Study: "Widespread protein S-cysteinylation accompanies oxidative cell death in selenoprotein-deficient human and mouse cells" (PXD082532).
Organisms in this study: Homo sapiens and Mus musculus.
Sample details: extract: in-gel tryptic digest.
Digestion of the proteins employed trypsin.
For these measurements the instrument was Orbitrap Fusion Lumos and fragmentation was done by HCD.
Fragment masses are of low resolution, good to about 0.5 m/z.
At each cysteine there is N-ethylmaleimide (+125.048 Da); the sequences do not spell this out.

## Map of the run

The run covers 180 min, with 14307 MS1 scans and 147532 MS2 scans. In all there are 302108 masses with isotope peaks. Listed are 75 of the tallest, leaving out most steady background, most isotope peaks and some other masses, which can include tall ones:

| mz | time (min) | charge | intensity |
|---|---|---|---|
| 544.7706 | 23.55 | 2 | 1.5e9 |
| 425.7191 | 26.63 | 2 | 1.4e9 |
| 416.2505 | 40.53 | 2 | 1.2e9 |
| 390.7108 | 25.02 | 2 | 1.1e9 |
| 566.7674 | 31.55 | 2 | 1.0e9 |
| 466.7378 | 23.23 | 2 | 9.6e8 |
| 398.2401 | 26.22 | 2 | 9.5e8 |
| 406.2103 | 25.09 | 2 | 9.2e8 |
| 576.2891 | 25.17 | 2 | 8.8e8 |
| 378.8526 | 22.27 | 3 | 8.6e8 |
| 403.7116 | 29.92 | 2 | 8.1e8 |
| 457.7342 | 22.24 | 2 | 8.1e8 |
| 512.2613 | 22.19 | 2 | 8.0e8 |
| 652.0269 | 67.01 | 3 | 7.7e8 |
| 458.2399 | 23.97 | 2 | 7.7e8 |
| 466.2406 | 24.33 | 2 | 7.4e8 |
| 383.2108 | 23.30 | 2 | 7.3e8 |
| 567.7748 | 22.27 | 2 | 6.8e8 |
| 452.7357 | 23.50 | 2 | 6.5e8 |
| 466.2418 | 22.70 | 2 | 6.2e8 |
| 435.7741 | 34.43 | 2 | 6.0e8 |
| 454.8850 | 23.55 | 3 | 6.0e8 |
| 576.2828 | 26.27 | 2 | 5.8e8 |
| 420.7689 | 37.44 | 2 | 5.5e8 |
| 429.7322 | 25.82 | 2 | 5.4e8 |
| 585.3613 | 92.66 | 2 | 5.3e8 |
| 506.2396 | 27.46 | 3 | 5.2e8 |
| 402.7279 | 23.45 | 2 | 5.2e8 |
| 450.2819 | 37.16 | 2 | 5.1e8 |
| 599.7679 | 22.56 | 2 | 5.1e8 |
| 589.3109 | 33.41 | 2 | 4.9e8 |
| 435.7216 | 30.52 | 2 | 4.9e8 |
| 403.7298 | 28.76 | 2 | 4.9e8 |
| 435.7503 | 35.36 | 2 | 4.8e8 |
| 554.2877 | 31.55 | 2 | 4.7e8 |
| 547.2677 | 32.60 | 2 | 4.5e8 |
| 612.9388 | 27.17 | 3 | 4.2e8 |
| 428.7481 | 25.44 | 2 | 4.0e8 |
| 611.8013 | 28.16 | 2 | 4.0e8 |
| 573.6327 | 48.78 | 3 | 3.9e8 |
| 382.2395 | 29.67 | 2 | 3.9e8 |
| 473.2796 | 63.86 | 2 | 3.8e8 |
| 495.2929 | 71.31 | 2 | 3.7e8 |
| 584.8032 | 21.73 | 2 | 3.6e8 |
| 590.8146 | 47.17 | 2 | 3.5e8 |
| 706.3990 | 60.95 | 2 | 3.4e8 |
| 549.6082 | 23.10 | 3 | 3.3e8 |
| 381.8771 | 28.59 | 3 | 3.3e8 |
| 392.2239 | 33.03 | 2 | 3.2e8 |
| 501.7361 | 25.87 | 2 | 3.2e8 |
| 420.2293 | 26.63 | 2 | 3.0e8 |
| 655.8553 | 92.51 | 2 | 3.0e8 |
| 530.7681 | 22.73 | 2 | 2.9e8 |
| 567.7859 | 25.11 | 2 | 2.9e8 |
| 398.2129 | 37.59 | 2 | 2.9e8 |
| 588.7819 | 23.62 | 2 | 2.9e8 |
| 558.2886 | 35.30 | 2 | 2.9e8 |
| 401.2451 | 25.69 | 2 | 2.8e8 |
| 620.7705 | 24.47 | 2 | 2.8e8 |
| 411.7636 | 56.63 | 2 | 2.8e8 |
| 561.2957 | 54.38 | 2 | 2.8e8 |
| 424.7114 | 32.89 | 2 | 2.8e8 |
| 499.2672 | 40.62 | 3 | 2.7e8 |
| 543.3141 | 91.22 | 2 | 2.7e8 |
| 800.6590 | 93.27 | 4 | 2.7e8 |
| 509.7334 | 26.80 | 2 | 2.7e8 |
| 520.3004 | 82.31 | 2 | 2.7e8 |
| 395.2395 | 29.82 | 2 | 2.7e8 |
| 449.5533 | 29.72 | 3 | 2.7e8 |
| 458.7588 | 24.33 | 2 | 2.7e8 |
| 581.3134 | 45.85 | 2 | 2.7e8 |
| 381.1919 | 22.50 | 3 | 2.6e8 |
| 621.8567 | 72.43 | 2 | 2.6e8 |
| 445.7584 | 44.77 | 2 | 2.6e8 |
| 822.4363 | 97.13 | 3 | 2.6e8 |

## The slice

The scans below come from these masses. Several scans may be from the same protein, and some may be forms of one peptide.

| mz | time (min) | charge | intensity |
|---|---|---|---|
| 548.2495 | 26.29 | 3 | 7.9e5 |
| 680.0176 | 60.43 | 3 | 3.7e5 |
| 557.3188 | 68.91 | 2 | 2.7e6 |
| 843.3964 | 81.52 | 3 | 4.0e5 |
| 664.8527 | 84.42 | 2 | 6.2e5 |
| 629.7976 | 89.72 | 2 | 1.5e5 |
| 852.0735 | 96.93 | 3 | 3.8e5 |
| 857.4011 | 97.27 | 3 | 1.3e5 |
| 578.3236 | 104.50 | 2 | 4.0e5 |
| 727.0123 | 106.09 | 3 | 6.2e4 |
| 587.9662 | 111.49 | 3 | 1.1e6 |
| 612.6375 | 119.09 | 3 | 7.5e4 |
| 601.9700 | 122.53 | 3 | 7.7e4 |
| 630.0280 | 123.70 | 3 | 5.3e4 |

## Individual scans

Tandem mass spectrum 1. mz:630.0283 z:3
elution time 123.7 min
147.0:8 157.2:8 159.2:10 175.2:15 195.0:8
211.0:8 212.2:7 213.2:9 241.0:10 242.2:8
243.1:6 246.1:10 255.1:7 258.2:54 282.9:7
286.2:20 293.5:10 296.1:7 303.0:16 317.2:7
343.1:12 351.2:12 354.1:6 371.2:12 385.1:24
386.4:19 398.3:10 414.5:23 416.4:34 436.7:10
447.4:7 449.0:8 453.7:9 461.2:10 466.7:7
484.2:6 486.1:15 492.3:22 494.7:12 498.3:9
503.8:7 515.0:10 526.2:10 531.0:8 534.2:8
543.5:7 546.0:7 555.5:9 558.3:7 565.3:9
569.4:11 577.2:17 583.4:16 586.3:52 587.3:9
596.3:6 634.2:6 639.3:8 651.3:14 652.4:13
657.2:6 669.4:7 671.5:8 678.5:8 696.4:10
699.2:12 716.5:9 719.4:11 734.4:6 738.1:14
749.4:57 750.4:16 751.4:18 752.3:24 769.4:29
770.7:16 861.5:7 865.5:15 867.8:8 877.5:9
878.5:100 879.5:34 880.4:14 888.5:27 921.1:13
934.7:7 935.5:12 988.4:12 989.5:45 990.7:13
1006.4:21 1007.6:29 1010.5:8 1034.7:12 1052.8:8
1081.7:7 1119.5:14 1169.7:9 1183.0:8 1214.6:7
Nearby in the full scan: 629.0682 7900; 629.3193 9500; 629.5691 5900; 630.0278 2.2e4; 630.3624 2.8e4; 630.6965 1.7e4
What each peak is:
175.2: y1
303.0: y2
416.4: y3
586.3: y5
749.4: y6
878.5: y7
1006.4: y8
503.8: y8++
1119.5: y9
286.2: b2
385.1: b3
498.3: b4
555.5: b5
769.4: b7
1010.5: b9
157.2: y1-H2O
861.5: y7-NH3
1214.6: y10-H2O
751.4: b7-H2O
671.5: b12-H2O++
258.2: a2
587.3: y5 isotope
750.4: y6 isotope
879.5: y7 isotope
Call: WVVLGTLLQEYGLLQR - 99%

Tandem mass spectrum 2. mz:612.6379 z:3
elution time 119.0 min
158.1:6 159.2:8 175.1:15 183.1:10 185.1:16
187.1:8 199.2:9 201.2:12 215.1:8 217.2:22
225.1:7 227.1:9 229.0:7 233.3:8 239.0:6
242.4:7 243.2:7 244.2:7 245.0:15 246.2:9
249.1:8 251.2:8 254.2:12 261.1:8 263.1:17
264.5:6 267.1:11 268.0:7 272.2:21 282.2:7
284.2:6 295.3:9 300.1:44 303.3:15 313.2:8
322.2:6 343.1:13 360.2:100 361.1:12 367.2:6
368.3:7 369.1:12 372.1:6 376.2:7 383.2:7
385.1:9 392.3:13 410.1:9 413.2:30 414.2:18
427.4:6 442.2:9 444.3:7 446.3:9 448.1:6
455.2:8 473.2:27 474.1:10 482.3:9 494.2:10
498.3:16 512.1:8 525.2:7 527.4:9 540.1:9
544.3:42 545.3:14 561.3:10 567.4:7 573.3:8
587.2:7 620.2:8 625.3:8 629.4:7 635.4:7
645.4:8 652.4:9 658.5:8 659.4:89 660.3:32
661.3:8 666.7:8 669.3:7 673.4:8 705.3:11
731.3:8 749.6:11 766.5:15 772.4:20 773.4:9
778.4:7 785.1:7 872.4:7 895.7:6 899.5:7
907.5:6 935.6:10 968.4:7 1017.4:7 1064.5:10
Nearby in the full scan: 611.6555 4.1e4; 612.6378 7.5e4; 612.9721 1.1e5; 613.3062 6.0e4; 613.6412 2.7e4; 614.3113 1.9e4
What each peak is:
175.1: y1
246.2: y2
303.3: y3
360.2: y4
473.2: y5
544.3: y6
659.4: y7
772.4: y8
300.1: b2
413.2: b3
1064.5: b8
158.1: y1-NH3
385.1: a3
498.3: a4
645.4: a5
907.5: a7
361.1: y4 isotope
474.1: y5 isotope
545.3: y6 isotope
660.3: y7 isotope
773.4: y8 isotope
Call: ACLIFFDEIDAIGGAR - 99%

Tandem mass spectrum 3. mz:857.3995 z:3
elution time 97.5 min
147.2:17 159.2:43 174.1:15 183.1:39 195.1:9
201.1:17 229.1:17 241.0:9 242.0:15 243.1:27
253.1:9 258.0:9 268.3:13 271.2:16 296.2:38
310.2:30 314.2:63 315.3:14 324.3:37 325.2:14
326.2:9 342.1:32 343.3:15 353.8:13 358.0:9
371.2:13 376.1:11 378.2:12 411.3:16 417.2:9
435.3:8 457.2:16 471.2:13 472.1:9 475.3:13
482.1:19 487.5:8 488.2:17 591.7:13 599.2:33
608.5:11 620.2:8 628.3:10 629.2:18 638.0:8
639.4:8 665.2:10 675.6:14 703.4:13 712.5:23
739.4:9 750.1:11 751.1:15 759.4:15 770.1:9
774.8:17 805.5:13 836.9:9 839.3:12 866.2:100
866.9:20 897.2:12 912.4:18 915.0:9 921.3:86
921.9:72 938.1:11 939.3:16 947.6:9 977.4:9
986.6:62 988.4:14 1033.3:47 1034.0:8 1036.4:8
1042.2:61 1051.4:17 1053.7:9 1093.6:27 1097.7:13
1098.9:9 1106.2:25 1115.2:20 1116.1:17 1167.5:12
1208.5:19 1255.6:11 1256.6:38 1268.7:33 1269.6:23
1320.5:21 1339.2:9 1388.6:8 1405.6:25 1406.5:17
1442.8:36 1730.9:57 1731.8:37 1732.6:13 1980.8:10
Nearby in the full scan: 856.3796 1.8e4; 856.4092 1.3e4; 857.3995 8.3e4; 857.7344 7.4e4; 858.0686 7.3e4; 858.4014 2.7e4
What each peak is:
147.2: y1
310.2: y2
411.3: y3
482.1: y4
1053.7: y8
1167.5: y9
1268.7: y10
1405.6: y11
703.4: y11++
1730.9: y14
866.2: y14++
986.6: y16++
1115.2: y18++
1208.5: y19++
342.1: b2
471.2: b3
599.2: b4
712.5: b5
759.4: b12++
1106.2: y18-H2O++
324.3: b2-H2O
314.2: a2
159.2: imm W
1269.6: y10 isotope
1406.5: y11 isotope
1731.8: y14 isotope
Call: [Acetyl]-IWEQIQPDLHTNDECVATYK - 80% or something else - 20%

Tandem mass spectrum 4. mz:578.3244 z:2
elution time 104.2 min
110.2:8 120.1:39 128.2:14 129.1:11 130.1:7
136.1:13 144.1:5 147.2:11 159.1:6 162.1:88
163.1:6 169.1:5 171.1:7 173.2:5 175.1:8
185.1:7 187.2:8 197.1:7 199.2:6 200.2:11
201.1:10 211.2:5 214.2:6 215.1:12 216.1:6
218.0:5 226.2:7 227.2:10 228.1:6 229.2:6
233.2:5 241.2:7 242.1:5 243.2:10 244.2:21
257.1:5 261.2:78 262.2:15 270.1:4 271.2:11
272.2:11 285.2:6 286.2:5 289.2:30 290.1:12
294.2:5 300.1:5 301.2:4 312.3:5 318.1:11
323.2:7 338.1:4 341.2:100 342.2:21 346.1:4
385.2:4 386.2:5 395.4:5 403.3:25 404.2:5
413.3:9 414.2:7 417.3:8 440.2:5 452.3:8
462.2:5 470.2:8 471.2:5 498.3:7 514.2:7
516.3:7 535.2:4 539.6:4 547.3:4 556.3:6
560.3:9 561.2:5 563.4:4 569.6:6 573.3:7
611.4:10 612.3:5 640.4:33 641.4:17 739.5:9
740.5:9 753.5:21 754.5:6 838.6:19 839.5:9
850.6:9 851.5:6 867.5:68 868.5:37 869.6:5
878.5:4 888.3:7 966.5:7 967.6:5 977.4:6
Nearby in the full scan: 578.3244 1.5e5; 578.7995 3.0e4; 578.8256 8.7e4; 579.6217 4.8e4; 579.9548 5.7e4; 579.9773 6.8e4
What each peak is:
147.2: y1
244.2: y2
341.2: y3
470.2: y4
640.4: y6
753.5: y7
867.5: y8
966.5: y9
289.2: b2
403.3: b3
516.3: b4
573.3: b5
226.2: y2-H2O
227.2: y2-NH3
323.2: y3-H2O
452.3: y4-H2O
271.2: b2-H2O
272.2: b2-NH3
385.2: b3-H2O
386.2: b3-NH3
498.3: b4-H2O
556.3: b5-NH3
162.1: a1
261.2: a2
120.1: imm F
404.2: b3 isotope
641.4: y6 isotope
754.5: y7 isotope
868.5: y8 isotope
967.6: y9 isotope
Call: [Acetyl]-FVNLGIEPPK - 65% or something else - 35%

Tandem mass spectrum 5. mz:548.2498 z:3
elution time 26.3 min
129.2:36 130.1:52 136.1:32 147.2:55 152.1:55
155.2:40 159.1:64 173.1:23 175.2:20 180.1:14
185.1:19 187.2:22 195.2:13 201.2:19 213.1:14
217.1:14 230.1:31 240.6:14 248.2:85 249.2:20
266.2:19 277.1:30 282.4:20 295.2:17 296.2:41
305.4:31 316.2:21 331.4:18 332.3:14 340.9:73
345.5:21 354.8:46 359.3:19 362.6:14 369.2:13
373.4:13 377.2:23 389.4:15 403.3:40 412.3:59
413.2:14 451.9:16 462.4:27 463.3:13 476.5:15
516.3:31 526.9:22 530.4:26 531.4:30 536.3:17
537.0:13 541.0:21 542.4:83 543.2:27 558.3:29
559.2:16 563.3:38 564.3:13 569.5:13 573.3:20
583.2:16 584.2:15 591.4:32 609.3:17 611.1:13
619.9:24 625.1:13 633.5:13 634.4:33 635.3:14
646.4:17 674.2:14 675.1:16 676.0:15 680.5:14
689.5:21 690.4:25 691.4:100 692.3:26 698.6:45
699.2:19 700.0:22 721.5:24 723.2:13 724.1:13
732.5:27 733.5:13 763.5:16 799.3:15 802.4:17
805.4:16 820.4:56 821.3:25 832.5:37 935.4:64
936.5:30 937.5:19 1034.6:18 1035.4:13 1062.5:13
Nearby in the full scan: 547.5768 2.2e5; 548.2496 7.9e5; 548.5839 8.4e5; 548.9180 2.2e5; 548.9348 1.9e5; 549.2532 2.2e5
What each peak is:
147.2: y1
248.2: y2
377.2: y3
563.3: y4
634.4: y5
691.4: y6
820.4: y7
935.4: y8
1034.6: y9
646.4: y11++
675.1: y12++
732.5: y13++
180.1: b1
295.2: b2
609.3: b5
305.4: b5++
354.8: b6++
412.3: b7++
541.0: b10++
698.6: b12++
129.2: y1-H2O
359.3: y3-H2O
277.1: b2-H2O
690.4: b6-H2O
805.4: b7-H2O
403.3: b7-H2O++
1062.5: b10-H2O
152.1: a1
542.4: parent-H2O+++
159.1: imm W
564.3: y4 isotope
635.3: y5 isotope
692.3: y6 isotope
821.3: y7 isotope
936.5: y8 isotope
1035.4: y9 isotope
Call: [Acetyl]-HDGKEVDEGAWETK - 85% or something else - 15%

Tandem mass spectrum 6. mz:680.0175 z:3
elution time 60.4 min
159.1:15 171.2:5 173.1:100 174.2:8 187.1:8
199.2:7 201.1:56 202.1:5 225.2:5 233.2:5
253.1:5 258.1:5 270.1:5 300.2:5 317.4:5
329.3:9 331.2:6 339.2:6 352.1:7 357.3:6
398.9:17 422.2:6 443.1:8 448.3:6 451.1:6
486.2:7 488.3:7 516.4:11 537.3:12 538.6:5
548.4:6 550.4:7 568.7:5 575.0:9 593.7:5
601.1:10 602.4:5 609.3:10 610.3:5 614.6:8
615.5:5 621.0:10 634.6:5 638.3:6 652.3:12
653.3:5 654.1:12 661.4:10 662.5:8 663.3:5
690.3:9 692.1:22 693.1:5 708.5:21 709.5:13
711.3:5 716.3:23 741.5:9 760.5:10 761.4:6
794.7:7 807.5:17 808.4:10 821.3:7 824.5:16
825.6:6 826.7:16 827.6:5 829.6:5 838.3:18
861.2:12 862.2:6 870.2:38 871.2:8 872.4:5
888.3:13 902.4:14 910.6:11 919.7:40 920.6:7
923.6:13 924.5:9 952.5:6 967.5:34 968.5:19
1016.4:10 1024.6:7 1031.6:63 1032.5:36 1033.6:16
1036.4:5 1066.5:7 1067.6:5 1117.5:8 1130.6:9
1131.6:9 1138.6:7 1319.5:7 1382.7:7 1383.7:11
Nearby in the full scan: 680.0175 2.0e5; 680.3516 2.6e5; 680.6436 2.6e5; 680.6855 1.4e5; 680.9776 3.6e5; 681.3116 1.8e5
What each peak is:
821.3: y6
1031.6: y8
516.4: y8++
1130.6: y9
634.6: y10++
1382.7: y11
741.5: y12++
826.7: y14++
870.2: y15++
919.7: y16++
201.1: b2
300.2: b3
609.3: b12++
910.6: y16-H2O++
923.6: b17-H2O++
173.1: a2
692.1: y11++ or y5
1032.5: y8 isotope
Call: TVVSGLVN[Deamidated]HVPLEQM[Oxidation]QNR - 80% or TVVSGLVNHVPLEQM[Oxidation]QN[Deamidated]R - 5%
Positional isomers that this scan does not fully resolve.

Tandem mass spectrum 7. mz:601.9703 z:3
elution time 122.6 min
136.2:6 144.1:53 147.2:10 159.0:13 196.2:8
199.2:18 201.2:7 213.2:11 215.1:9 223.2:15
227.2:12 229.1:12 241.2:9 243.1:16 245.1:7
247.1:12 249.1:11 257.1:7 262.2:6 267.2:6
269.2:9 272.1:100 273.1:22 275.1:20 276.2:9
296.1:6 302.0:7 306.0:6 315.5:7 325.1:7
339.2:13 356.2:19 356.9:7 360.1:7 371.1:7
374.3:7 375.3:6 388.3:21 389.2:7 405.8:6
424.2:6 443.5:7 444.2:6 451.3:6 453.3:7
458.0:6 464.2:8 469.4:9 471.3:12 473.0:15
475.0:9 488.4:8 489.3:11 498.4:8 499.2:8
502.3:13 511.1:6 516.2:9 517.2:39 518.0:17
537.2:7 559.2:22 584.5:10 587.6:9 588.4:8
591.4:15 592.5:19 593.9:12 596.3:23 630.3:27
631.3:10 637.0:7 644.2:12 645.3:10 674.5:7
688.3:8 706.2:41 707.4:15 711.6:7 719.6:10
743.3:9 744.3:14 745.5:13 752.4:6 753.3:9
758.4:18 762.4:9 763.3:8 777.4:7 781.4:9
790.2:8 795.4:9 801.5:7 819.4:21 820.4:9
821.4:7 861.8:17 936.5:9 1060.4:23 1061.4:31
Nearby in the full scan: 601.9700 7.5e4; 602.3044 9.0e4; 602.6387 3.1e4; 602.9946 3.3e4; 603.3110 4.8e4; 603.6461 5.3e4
What each peak is:
272.1: y2
591.4: y5
706.2: y6
819.4: y7
1061.4: y9
144.1: b1
275.1: b2
388.3: b3
517.2: b4
630.3: b5
743.3: b6
688.3: y6-H2O
257.1: b2-H2O
247.1: a2
360.1: a3
596.3: parent-H2O+++
389.2: b3 isotope
518.0: b4 isotope
631.3: b5 isotope
707.4: y6 isotope
820.4: y7 isotope
Call: [Acetyl]-TMLELINQLDGFDPR - 90%

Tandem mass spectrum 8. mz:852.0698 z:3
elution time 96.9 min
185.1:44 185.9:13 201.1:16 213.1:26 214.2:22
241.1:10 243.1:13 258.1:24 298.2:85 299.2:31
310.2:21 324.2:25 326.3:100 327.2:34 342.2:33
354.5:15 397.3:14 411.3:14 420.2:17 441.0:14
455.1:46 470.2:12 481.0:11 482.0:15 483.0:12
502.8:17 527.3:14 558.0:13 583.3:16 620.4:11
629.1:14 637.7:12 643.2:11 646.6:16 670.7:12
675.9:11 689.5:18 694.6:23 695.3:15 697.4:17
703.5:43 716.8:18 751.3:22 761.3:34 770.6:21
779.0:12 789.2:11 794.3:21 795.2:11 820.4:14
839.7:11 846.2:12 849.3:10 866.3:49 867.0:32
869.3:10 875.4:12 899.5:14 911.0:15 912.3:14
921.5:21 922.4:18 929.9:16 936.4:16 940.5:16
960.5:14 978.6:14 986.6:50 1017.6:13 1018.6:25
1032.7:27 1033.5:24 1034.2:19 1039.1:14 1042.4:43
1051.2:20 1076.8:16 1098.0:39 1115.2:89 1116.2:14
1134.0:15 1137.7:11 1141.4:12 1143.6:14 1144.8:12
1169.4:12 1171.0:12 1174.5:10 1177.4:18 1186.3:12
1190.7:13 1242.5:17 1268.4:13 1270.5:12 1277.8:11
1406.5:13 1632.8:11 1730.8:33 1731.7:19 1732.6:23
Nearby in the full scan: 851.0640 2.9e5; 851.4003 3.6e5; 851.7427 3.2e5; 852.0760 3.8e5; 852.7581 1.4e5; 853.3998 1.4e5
What each peak is:
310.2: y2
411.3: y3
527.3: y8++
1268.4: y10
703.5: y11++
1730.8: y14
866.3: y14++
929.9: y15++
986.6: y16++
1115.2: y18++
326.3: b2
455.1: b3
583.3: b4
921.5: b7
1018.6: b8-H2O
298.2: a2
694.6: b11++ or y11-H2O++
846.2: parent-H2O+++
1731.7: y14 isotope
Call: [Delta:H(2)C(2)]-IWEQIQPDLHTNDECVATYK - 90%

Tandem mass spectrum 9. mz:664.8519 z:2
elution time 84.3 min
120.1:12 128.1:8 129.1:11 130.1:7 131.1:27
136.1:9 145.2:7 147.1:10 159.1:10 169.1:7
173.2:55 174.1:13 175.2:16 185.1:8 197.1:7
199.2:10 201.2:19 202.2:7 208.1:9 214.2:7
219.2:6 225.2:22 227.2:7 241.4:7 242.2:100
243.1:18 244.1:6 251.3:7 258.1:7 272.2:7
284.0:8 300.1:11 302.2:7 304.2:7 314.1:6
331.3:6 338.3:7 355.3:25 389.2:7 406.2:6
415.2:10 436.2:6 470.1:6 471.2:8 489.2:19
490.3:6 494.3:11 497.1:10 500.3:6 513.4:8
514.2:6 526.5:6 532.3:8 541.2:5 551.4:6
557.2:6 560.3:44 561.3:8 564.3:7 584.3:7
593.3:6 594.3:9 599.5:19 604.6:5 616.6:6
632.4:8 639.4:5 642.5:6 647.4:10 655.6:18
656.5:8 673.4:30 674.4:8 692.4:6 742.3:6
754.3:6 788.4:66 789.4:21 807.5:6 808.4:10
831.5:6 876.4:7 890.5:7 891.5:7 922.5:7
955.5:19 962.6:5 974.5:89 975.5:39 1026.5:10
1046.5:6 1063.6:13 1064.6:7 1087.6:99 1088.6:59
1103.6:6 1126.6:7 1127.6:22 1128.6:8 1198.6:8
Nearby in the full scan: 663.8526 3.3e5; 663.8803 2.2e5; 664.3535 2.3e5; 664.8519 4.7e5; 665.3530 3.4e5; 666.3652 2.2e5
What each peak is:
175.2: y1
304.2: y2
489.2: y4
560.3: y5
673.4: y6
788.4: y7
974.5: y8
1087.6: y9
242.2: b2
355.3: b3
415.2: y3-NH3
471.2: y4-H2O
1198.6: y10-NH3
599.5: y10-H2O++
225.2: b2-NH3
338.3: b3-NH3
214.2: a2
513.4: a4
1126.6: a10
159.1: imm W
490.3: y4 isotope
561.3: y5 isotope
674.4: y6 isotope
789.4: y7 isotope
975.5: y8 isotope
1088.6: y9 isotope
Call: LQLWDIAGQER - 99%

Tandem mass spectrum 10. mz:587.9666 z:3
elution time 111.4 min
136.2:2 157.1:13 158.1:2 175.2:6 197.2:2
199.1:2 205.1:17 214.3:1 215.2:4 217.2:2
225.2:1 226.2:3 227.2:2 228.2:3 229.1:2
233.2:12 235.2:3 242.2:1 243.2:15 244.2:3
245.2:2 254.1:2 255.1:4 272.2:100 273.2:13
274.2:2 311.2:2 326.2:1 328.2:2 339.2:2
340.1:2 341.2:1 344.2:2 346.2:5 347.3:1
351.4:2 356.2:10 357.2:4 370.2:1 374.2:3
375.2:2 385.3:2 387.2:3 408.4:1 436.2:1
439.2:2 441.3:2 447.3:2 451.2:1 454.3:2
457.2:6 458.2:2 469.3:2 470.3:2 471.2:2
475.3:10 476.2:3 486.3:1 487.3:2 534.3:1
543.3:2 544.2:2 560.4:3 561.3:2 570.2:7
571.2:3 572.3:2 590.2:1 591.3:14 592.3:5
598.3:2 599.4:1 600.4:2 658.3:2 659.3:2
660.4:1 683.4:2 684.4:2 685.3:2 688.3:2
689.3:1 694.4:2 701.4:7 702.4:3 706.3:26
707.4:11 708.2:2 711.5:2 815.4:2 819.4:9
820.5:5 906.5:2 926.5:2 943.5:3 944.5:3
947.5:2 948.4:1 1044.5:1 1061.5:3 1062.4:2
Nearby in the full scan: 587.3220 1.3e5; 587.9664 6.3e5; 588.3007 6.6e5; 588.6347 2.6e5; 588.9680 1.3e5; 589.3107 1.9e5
Relative to scan 7, the neutral mass is about 42.01 Da lighter. The peaks in common include scan 7's y2, y5, y6, y7 and y9. Shifted by that mass: scan 7's b2 to 233.2, b3 to 346.2, b4 to 475.3, b6 to 701.4.
What each peak is:
175.2: y1
272.2: y2
387.2: y3
591.3: y5
706.3: y6
819.4: y7
947.5: y8
1061.5: y9
233.2: b2
346.2: b3
475.3: b4
701.4: b6
943.5: b8
157.1: y1-H2O
215.2: b2-H2O
328.2: b3-H2O
457.2: b4-H2O
570.2: b5-H2O
683.4: b6-H2O
205.1: a2
560.4: a5
458.2: b4-H2O isotope
476.2: b4 isotope
571.2: b5-H2O isotope
592.3: y5 isotope
702.4: b6 isotope
707.4: y6 isotope
820.5: y7 isotope
948.4: y8 isotope
1062.4: y9 isotope
Call: TMLELINQLDGFDPR - 99%

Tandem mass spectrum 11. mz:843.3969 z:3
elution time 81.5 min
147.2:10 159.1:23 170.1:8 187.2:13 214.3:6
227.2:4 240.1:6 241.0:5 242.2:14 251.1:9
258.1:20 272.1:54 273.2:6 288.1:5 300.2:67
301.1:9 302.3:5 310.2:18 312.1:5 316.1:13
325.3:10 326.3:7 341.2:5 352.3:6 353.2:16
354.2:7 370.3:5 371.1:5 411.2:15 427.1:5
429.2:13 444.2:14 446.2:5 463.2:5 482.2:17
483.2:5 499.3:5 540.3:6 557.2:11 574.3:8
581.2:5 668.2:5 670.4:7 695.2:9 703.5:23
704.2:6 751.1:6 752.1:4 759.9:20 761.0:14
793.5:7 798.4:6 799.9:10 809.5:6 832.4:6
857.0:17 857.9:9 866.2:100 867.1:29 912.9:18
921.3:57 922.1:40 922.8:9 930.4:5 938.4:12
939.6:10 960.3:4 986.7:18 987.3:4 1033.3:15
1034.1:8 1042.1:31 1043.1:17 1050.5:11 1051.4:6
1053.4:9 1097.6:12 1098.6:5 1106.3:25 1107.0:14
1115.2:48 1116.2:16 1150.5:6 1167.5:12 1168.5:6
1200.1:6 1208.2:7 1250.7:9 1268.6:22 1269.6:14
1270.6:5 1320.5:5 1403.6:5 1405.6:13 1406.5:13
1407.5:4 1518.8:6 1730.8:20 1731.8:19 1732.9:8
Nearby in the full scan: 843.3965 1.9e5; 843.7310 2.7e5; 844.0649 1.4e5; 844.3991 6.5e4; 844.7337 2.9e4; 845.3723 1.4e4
Compared with scan 8, this peptide measures about 26.02 Da lighter. Recurring here: scan 8's y2, y3, y10, y11++, y14, y14++, y16++ and y18++. Moved by the same mass: that scan's b2 to 300.2, b3 to 429.2, b4 to 557.2.
What each peak is:
147.2: y1
310.2: y2
411.2: y3
482.2: y4
581.2: y5
809.5: y6
938.4: y7
1053.4: y8
1167.5: y9
1268.6: y10
1405.6: y11
703.5: y11++
1518.8: y12
759.9: y12++
1730.8: y14
866.2: y14++
986.7: y16++
1115.2: y18++
1208.2: y19++
300.2: b2
429.2: b3
557.2: b4
670.4: b5
798.4: b6
1150.5: y9-NH3
857.0: y14-H2O++
540.3: b4-NH3
272.1: a2
1050.5: y17++ or b17-H2O++
159.1: imm W
483.2: y4 isotope
1168.5: y9 isotope
1269.6: y10 isotope
1406.5: y11 isotope
1731.8: y14 isotope
Call: IWEQIQPDLHTNDECVATYK - 99%

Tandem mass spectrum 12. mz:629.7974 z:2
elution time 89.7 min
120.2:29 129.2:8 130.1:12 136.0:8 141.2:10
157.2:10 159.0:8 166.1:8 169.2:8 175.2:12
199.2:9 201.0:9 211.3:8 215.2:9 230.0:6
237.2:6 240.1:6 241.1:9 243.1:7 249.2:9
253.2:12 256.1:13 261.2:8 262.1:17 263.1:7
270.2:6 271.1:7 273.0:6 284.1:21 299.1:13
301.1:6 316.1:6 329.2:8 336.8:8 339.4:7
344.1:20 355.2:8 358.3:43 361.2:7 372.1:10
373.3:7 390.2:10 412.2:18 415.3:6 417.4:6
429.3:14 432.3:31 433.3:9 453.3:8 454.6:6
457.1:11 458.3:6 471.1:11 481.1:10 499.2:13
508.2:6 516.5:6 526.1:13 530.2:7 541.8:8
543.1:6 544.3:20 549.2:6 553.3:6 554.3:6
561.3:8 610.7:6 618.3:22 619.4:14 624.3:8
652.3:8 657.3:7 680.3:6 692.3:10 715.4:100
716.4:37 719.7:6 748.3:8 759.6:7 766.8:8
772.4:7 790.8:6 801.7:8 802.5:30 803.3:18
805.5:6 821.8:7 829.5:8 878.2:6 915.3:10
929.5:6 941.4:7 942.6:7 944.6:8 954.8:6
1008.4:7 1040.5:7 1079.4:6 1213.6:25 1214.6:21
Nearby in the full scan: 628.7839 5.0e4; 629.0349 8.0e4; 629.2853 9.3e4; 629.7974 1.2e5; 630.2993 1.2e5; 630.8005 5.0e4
What each peak is:
175.2: y1
262.1: y2
361.2: y3
432.3: y4
618.3: y5
715.4: y6
358.3: y6++
802.5: y7
344.1: b2
457.1: b3
544.3: b4
157.2: y1-H2O
415.3: y4-NH3
201.0: a1
316.1: a2
429.3: a3
159.0: imm W
433.3: y4 isotope
716.4: y6 isotope
803.3: y7 isotope
Call: CDLSPWAVSR - 99%

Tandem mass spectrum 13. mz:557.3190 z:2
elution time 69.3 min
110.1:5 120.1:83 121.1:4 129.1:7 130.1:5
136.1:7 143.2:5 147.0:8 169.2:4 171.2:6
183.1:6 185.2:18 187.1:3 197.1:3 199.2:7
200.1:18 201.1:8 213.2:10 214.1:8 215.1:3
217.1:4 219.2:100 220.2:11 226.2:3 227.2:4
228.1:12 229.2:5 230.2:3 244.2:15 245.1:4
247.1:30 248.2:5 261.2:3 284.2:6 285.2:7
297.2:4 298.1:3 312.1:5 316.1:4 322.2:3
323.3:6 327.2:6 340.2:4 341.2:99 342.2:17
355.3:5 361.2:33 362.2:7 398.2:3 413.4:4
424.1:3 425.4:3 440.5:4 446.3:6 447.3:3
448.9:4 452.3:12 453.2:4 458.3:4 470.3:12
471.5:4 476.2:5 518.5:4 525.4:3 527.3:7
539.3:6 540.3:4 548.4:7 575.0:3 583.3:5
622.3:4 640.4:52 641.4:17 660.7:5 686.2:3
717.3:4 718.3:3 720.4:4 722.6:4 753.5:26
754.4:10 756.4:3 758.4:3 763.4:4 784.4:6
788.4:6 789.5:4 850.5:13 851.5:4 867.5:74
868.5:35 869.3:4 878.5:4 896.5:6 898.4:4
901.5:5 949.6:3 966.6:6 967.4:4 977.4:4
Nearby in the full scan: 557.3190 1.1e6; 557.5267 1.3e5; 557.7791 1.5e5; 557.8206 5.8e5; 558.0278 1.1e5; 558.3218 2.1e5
What each peak is:
147.0: y1
244.2: y2
341.2: y3
470.3: y4
583.3: y5
640.4: y6
753.5: y7
867.5: y8
966.6: y9
247.1: b2
361.2: b3
129.1: y1-H2O
227.2: y2-NH3
452.3: y4-H2O
622.3: y6-H2O
850.5: y8-NH3
756.4: b7-NH3
219.2: a2
446.3: a4
362.2: b3 isotope
471.5: y4 isotope
641.4: y6 isotope
754.4: y7 isotope
851.5: y8-NH3 isotope
868.5: y8 isotope
Call: FVNLGIEPPK - 99%

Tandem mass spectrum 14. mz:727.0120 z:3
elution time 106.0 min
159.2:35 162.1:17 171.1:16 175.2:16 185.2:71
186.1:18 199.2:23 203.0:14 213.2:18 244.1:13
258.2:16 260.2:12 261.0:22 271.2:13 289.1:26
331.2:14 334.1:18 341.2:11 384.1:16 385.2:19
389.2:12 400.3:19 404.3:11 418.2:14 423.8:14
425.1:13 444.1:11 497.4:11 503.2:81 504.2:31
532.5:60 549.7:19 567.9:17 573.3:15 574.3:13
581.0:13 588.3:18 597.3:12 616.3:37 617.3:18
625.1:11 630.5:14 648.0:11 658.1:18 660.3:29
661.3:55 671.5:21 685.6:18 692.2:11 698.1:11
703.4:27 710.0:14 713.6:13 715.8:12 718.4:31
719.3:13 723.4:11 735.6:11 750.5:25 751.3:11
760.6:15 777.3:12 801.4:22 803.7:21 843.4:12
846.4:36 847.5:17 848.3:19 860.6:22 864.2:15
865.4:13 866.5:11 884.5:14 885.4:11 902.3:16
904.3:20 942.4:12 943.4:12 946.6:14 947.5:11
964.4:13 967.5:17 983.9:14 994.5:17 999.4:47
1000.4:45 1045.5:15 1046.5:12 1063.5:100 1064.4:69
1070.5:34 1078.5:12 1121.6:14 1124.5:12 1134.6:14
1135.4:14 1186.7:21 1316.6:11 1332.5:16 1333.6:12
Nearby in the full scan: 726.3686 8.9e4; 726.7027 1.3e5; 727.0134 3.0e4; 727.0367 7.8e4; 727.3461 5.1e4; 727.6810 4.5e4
What each peak is:
175.2: y1
750.5: y6
865.4: y7
1063.5: y9
532.5: y9++
1134.6: y10
567.9: y10++
289.1: b2
503.2: b4
616.3: b5
703.4: b6
1045.5: b9
658.1: b12++
271.2: b2-H2O
162.1: a1
588.3: a5
504.2: b4 isotope
751.3: y6 isotope
1046.5: b9 isotope
1064.4: y9 isotope
Call: [Acetyl]-FVVDLSDQVAPTDIEEGM[Oxidation]R - 85% or something else - 15%

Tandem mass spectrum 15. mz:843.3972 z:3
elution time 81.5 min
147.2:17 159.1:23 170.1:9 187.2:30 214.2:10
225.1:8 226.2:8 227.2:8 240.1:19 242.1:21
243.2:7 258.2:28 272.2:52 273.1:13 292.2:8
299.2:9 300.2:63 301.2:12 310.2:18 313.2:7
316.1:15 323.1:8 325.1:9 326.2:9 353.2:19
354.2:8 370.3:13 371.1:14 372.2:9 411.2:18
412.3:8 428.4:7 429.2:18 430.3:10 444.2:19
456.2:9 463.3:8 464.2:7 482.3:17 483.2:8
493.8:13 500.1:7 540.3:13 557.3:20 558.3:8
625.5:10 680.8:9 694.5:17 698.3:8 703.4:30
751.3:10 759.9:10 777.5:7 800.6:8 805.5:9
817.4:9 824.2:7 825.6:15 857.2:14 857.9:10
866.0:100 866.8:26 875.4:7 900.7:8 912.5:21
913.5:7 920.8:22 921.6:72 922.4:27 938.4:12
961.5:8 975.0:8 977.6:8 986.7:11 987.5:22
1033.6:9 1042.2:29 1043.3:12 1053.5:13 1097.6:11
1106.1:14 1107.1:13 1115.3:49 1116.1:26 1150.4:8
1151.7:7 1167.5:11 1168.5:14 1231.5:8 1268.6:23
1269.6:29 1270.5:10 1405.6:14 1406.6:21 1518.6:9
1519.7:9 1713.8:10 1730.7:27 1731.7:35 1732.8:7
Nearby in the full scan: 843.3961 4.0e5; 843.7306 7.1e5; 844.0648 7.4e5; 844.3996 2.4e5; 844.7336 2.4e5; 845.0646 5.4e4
The same precursor as scan 11 and at about the same time. Shared peaks include that scan's y11, y11++, y12, y12++, y14, y14++, y16++ and y18++.
What each peak is:
147.2: y1
310.2: y2
411.2: y3
482.3: y4
938.4: y7
1053.5: y8
1167.5: y9
1268.6: y10
1405.6: y11
703.4: y11++
1518.6: y12
759.9: y12++
817.4: y13++
1730.7: y14
866.0: y14++
986.7: y16++
1115.3: y18++
300.2: b2
429.2: b3
557.3: b4
292.2: y2-H2O
1150.4: y9-NH3
977.6: y16-H2O++
540.3: b4-NH3
272.2: a2
159.1: imm W
558.3: b4 isotope
1519.7: y12 isotope
1731.7: y14 isotope
Call: IWEQIQPDLHTNDECVATYK - 99%

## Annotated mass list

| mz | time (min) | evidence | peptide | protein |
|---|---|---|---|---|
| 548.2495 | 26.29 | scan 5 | [Acetyl]-HDGKEVDEGAWETK | MTDH |
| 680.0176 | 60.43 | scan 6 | TVVSGLVN[Deamidated]HVPLEQM[Oxidation]QNR (site uncertain) | AIMP1 |
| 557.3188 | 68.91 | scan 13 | FVNLGIEPPK | PSMC2 |
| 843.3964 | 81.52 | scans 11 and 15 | IWEQIQPDLHTNDECVATYK | AIMP1 |
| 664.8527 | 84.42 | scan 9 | LQLWDIAGQER | RAB29 (or a close relative) |
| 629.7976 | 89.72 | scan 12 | CDLSPWAVSR | RAB29 |
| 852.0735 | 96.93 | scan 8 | [Delta:H(2)C(2)]-IWEQIQPDLHTNDECVATYK | AIMP1 |
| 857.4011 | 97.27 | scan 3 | [Acetyl]-IWEQIQPDLHTNDECVATYK (uncertain) | AIMP1, if the peptide is right |
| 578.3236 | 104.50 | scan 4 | [Acetyl]-FVNLGIEPPK (uncertain) | PSMC2, if the peptide is right |
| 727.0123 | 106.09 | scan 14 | [Acetyl]-FVVDLSDQVAPTDIEEGM[Oxidation]R | PSMC2 |
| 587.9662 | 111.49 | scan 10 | TMLELINQLDGFDPR | PSMC2 |
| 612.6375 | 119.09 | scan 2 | ACLIFFDEIDAIGGAR | PSMC2 |
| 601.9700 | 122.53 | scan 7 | [Acetyl]-TMLELINQLDGFDPR | PSMC2 |
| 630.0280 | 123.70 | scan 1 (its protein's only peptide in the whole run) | WVVLGTLLQEYGLLQR | ZNF777 (rests on one peptide) |

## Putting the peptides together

- Scans 2, 7, 10, 13 and 14: 4 peptides of 26S proteasome regulatory subunit 7 (PSMC2, P35998, Homo sapiens). These scans cover residues 121-139, 201-210, 269-284 and 298-312 of its 433 residues. Scan 4 may belong here too.
- Scans 6, 8, 11 and 15: 2 peptides of Aminoacyl tRNA synthase complex-interacting multifunctional protein 1 (AIMP1, Q12904, Homo sapiens). These scans cover residues 188-205 and 270-289 of its 312 residues. Scan 3 may belong here too.
- Scans 9 and 12: 2 peptides of Ras-related protein Rab-7L1 (RAB29, O14966, Homo sapiens). These scans cover residues 59-69 and 127-136 of its 203 residues. 1 of the peptides could also come from a close relative.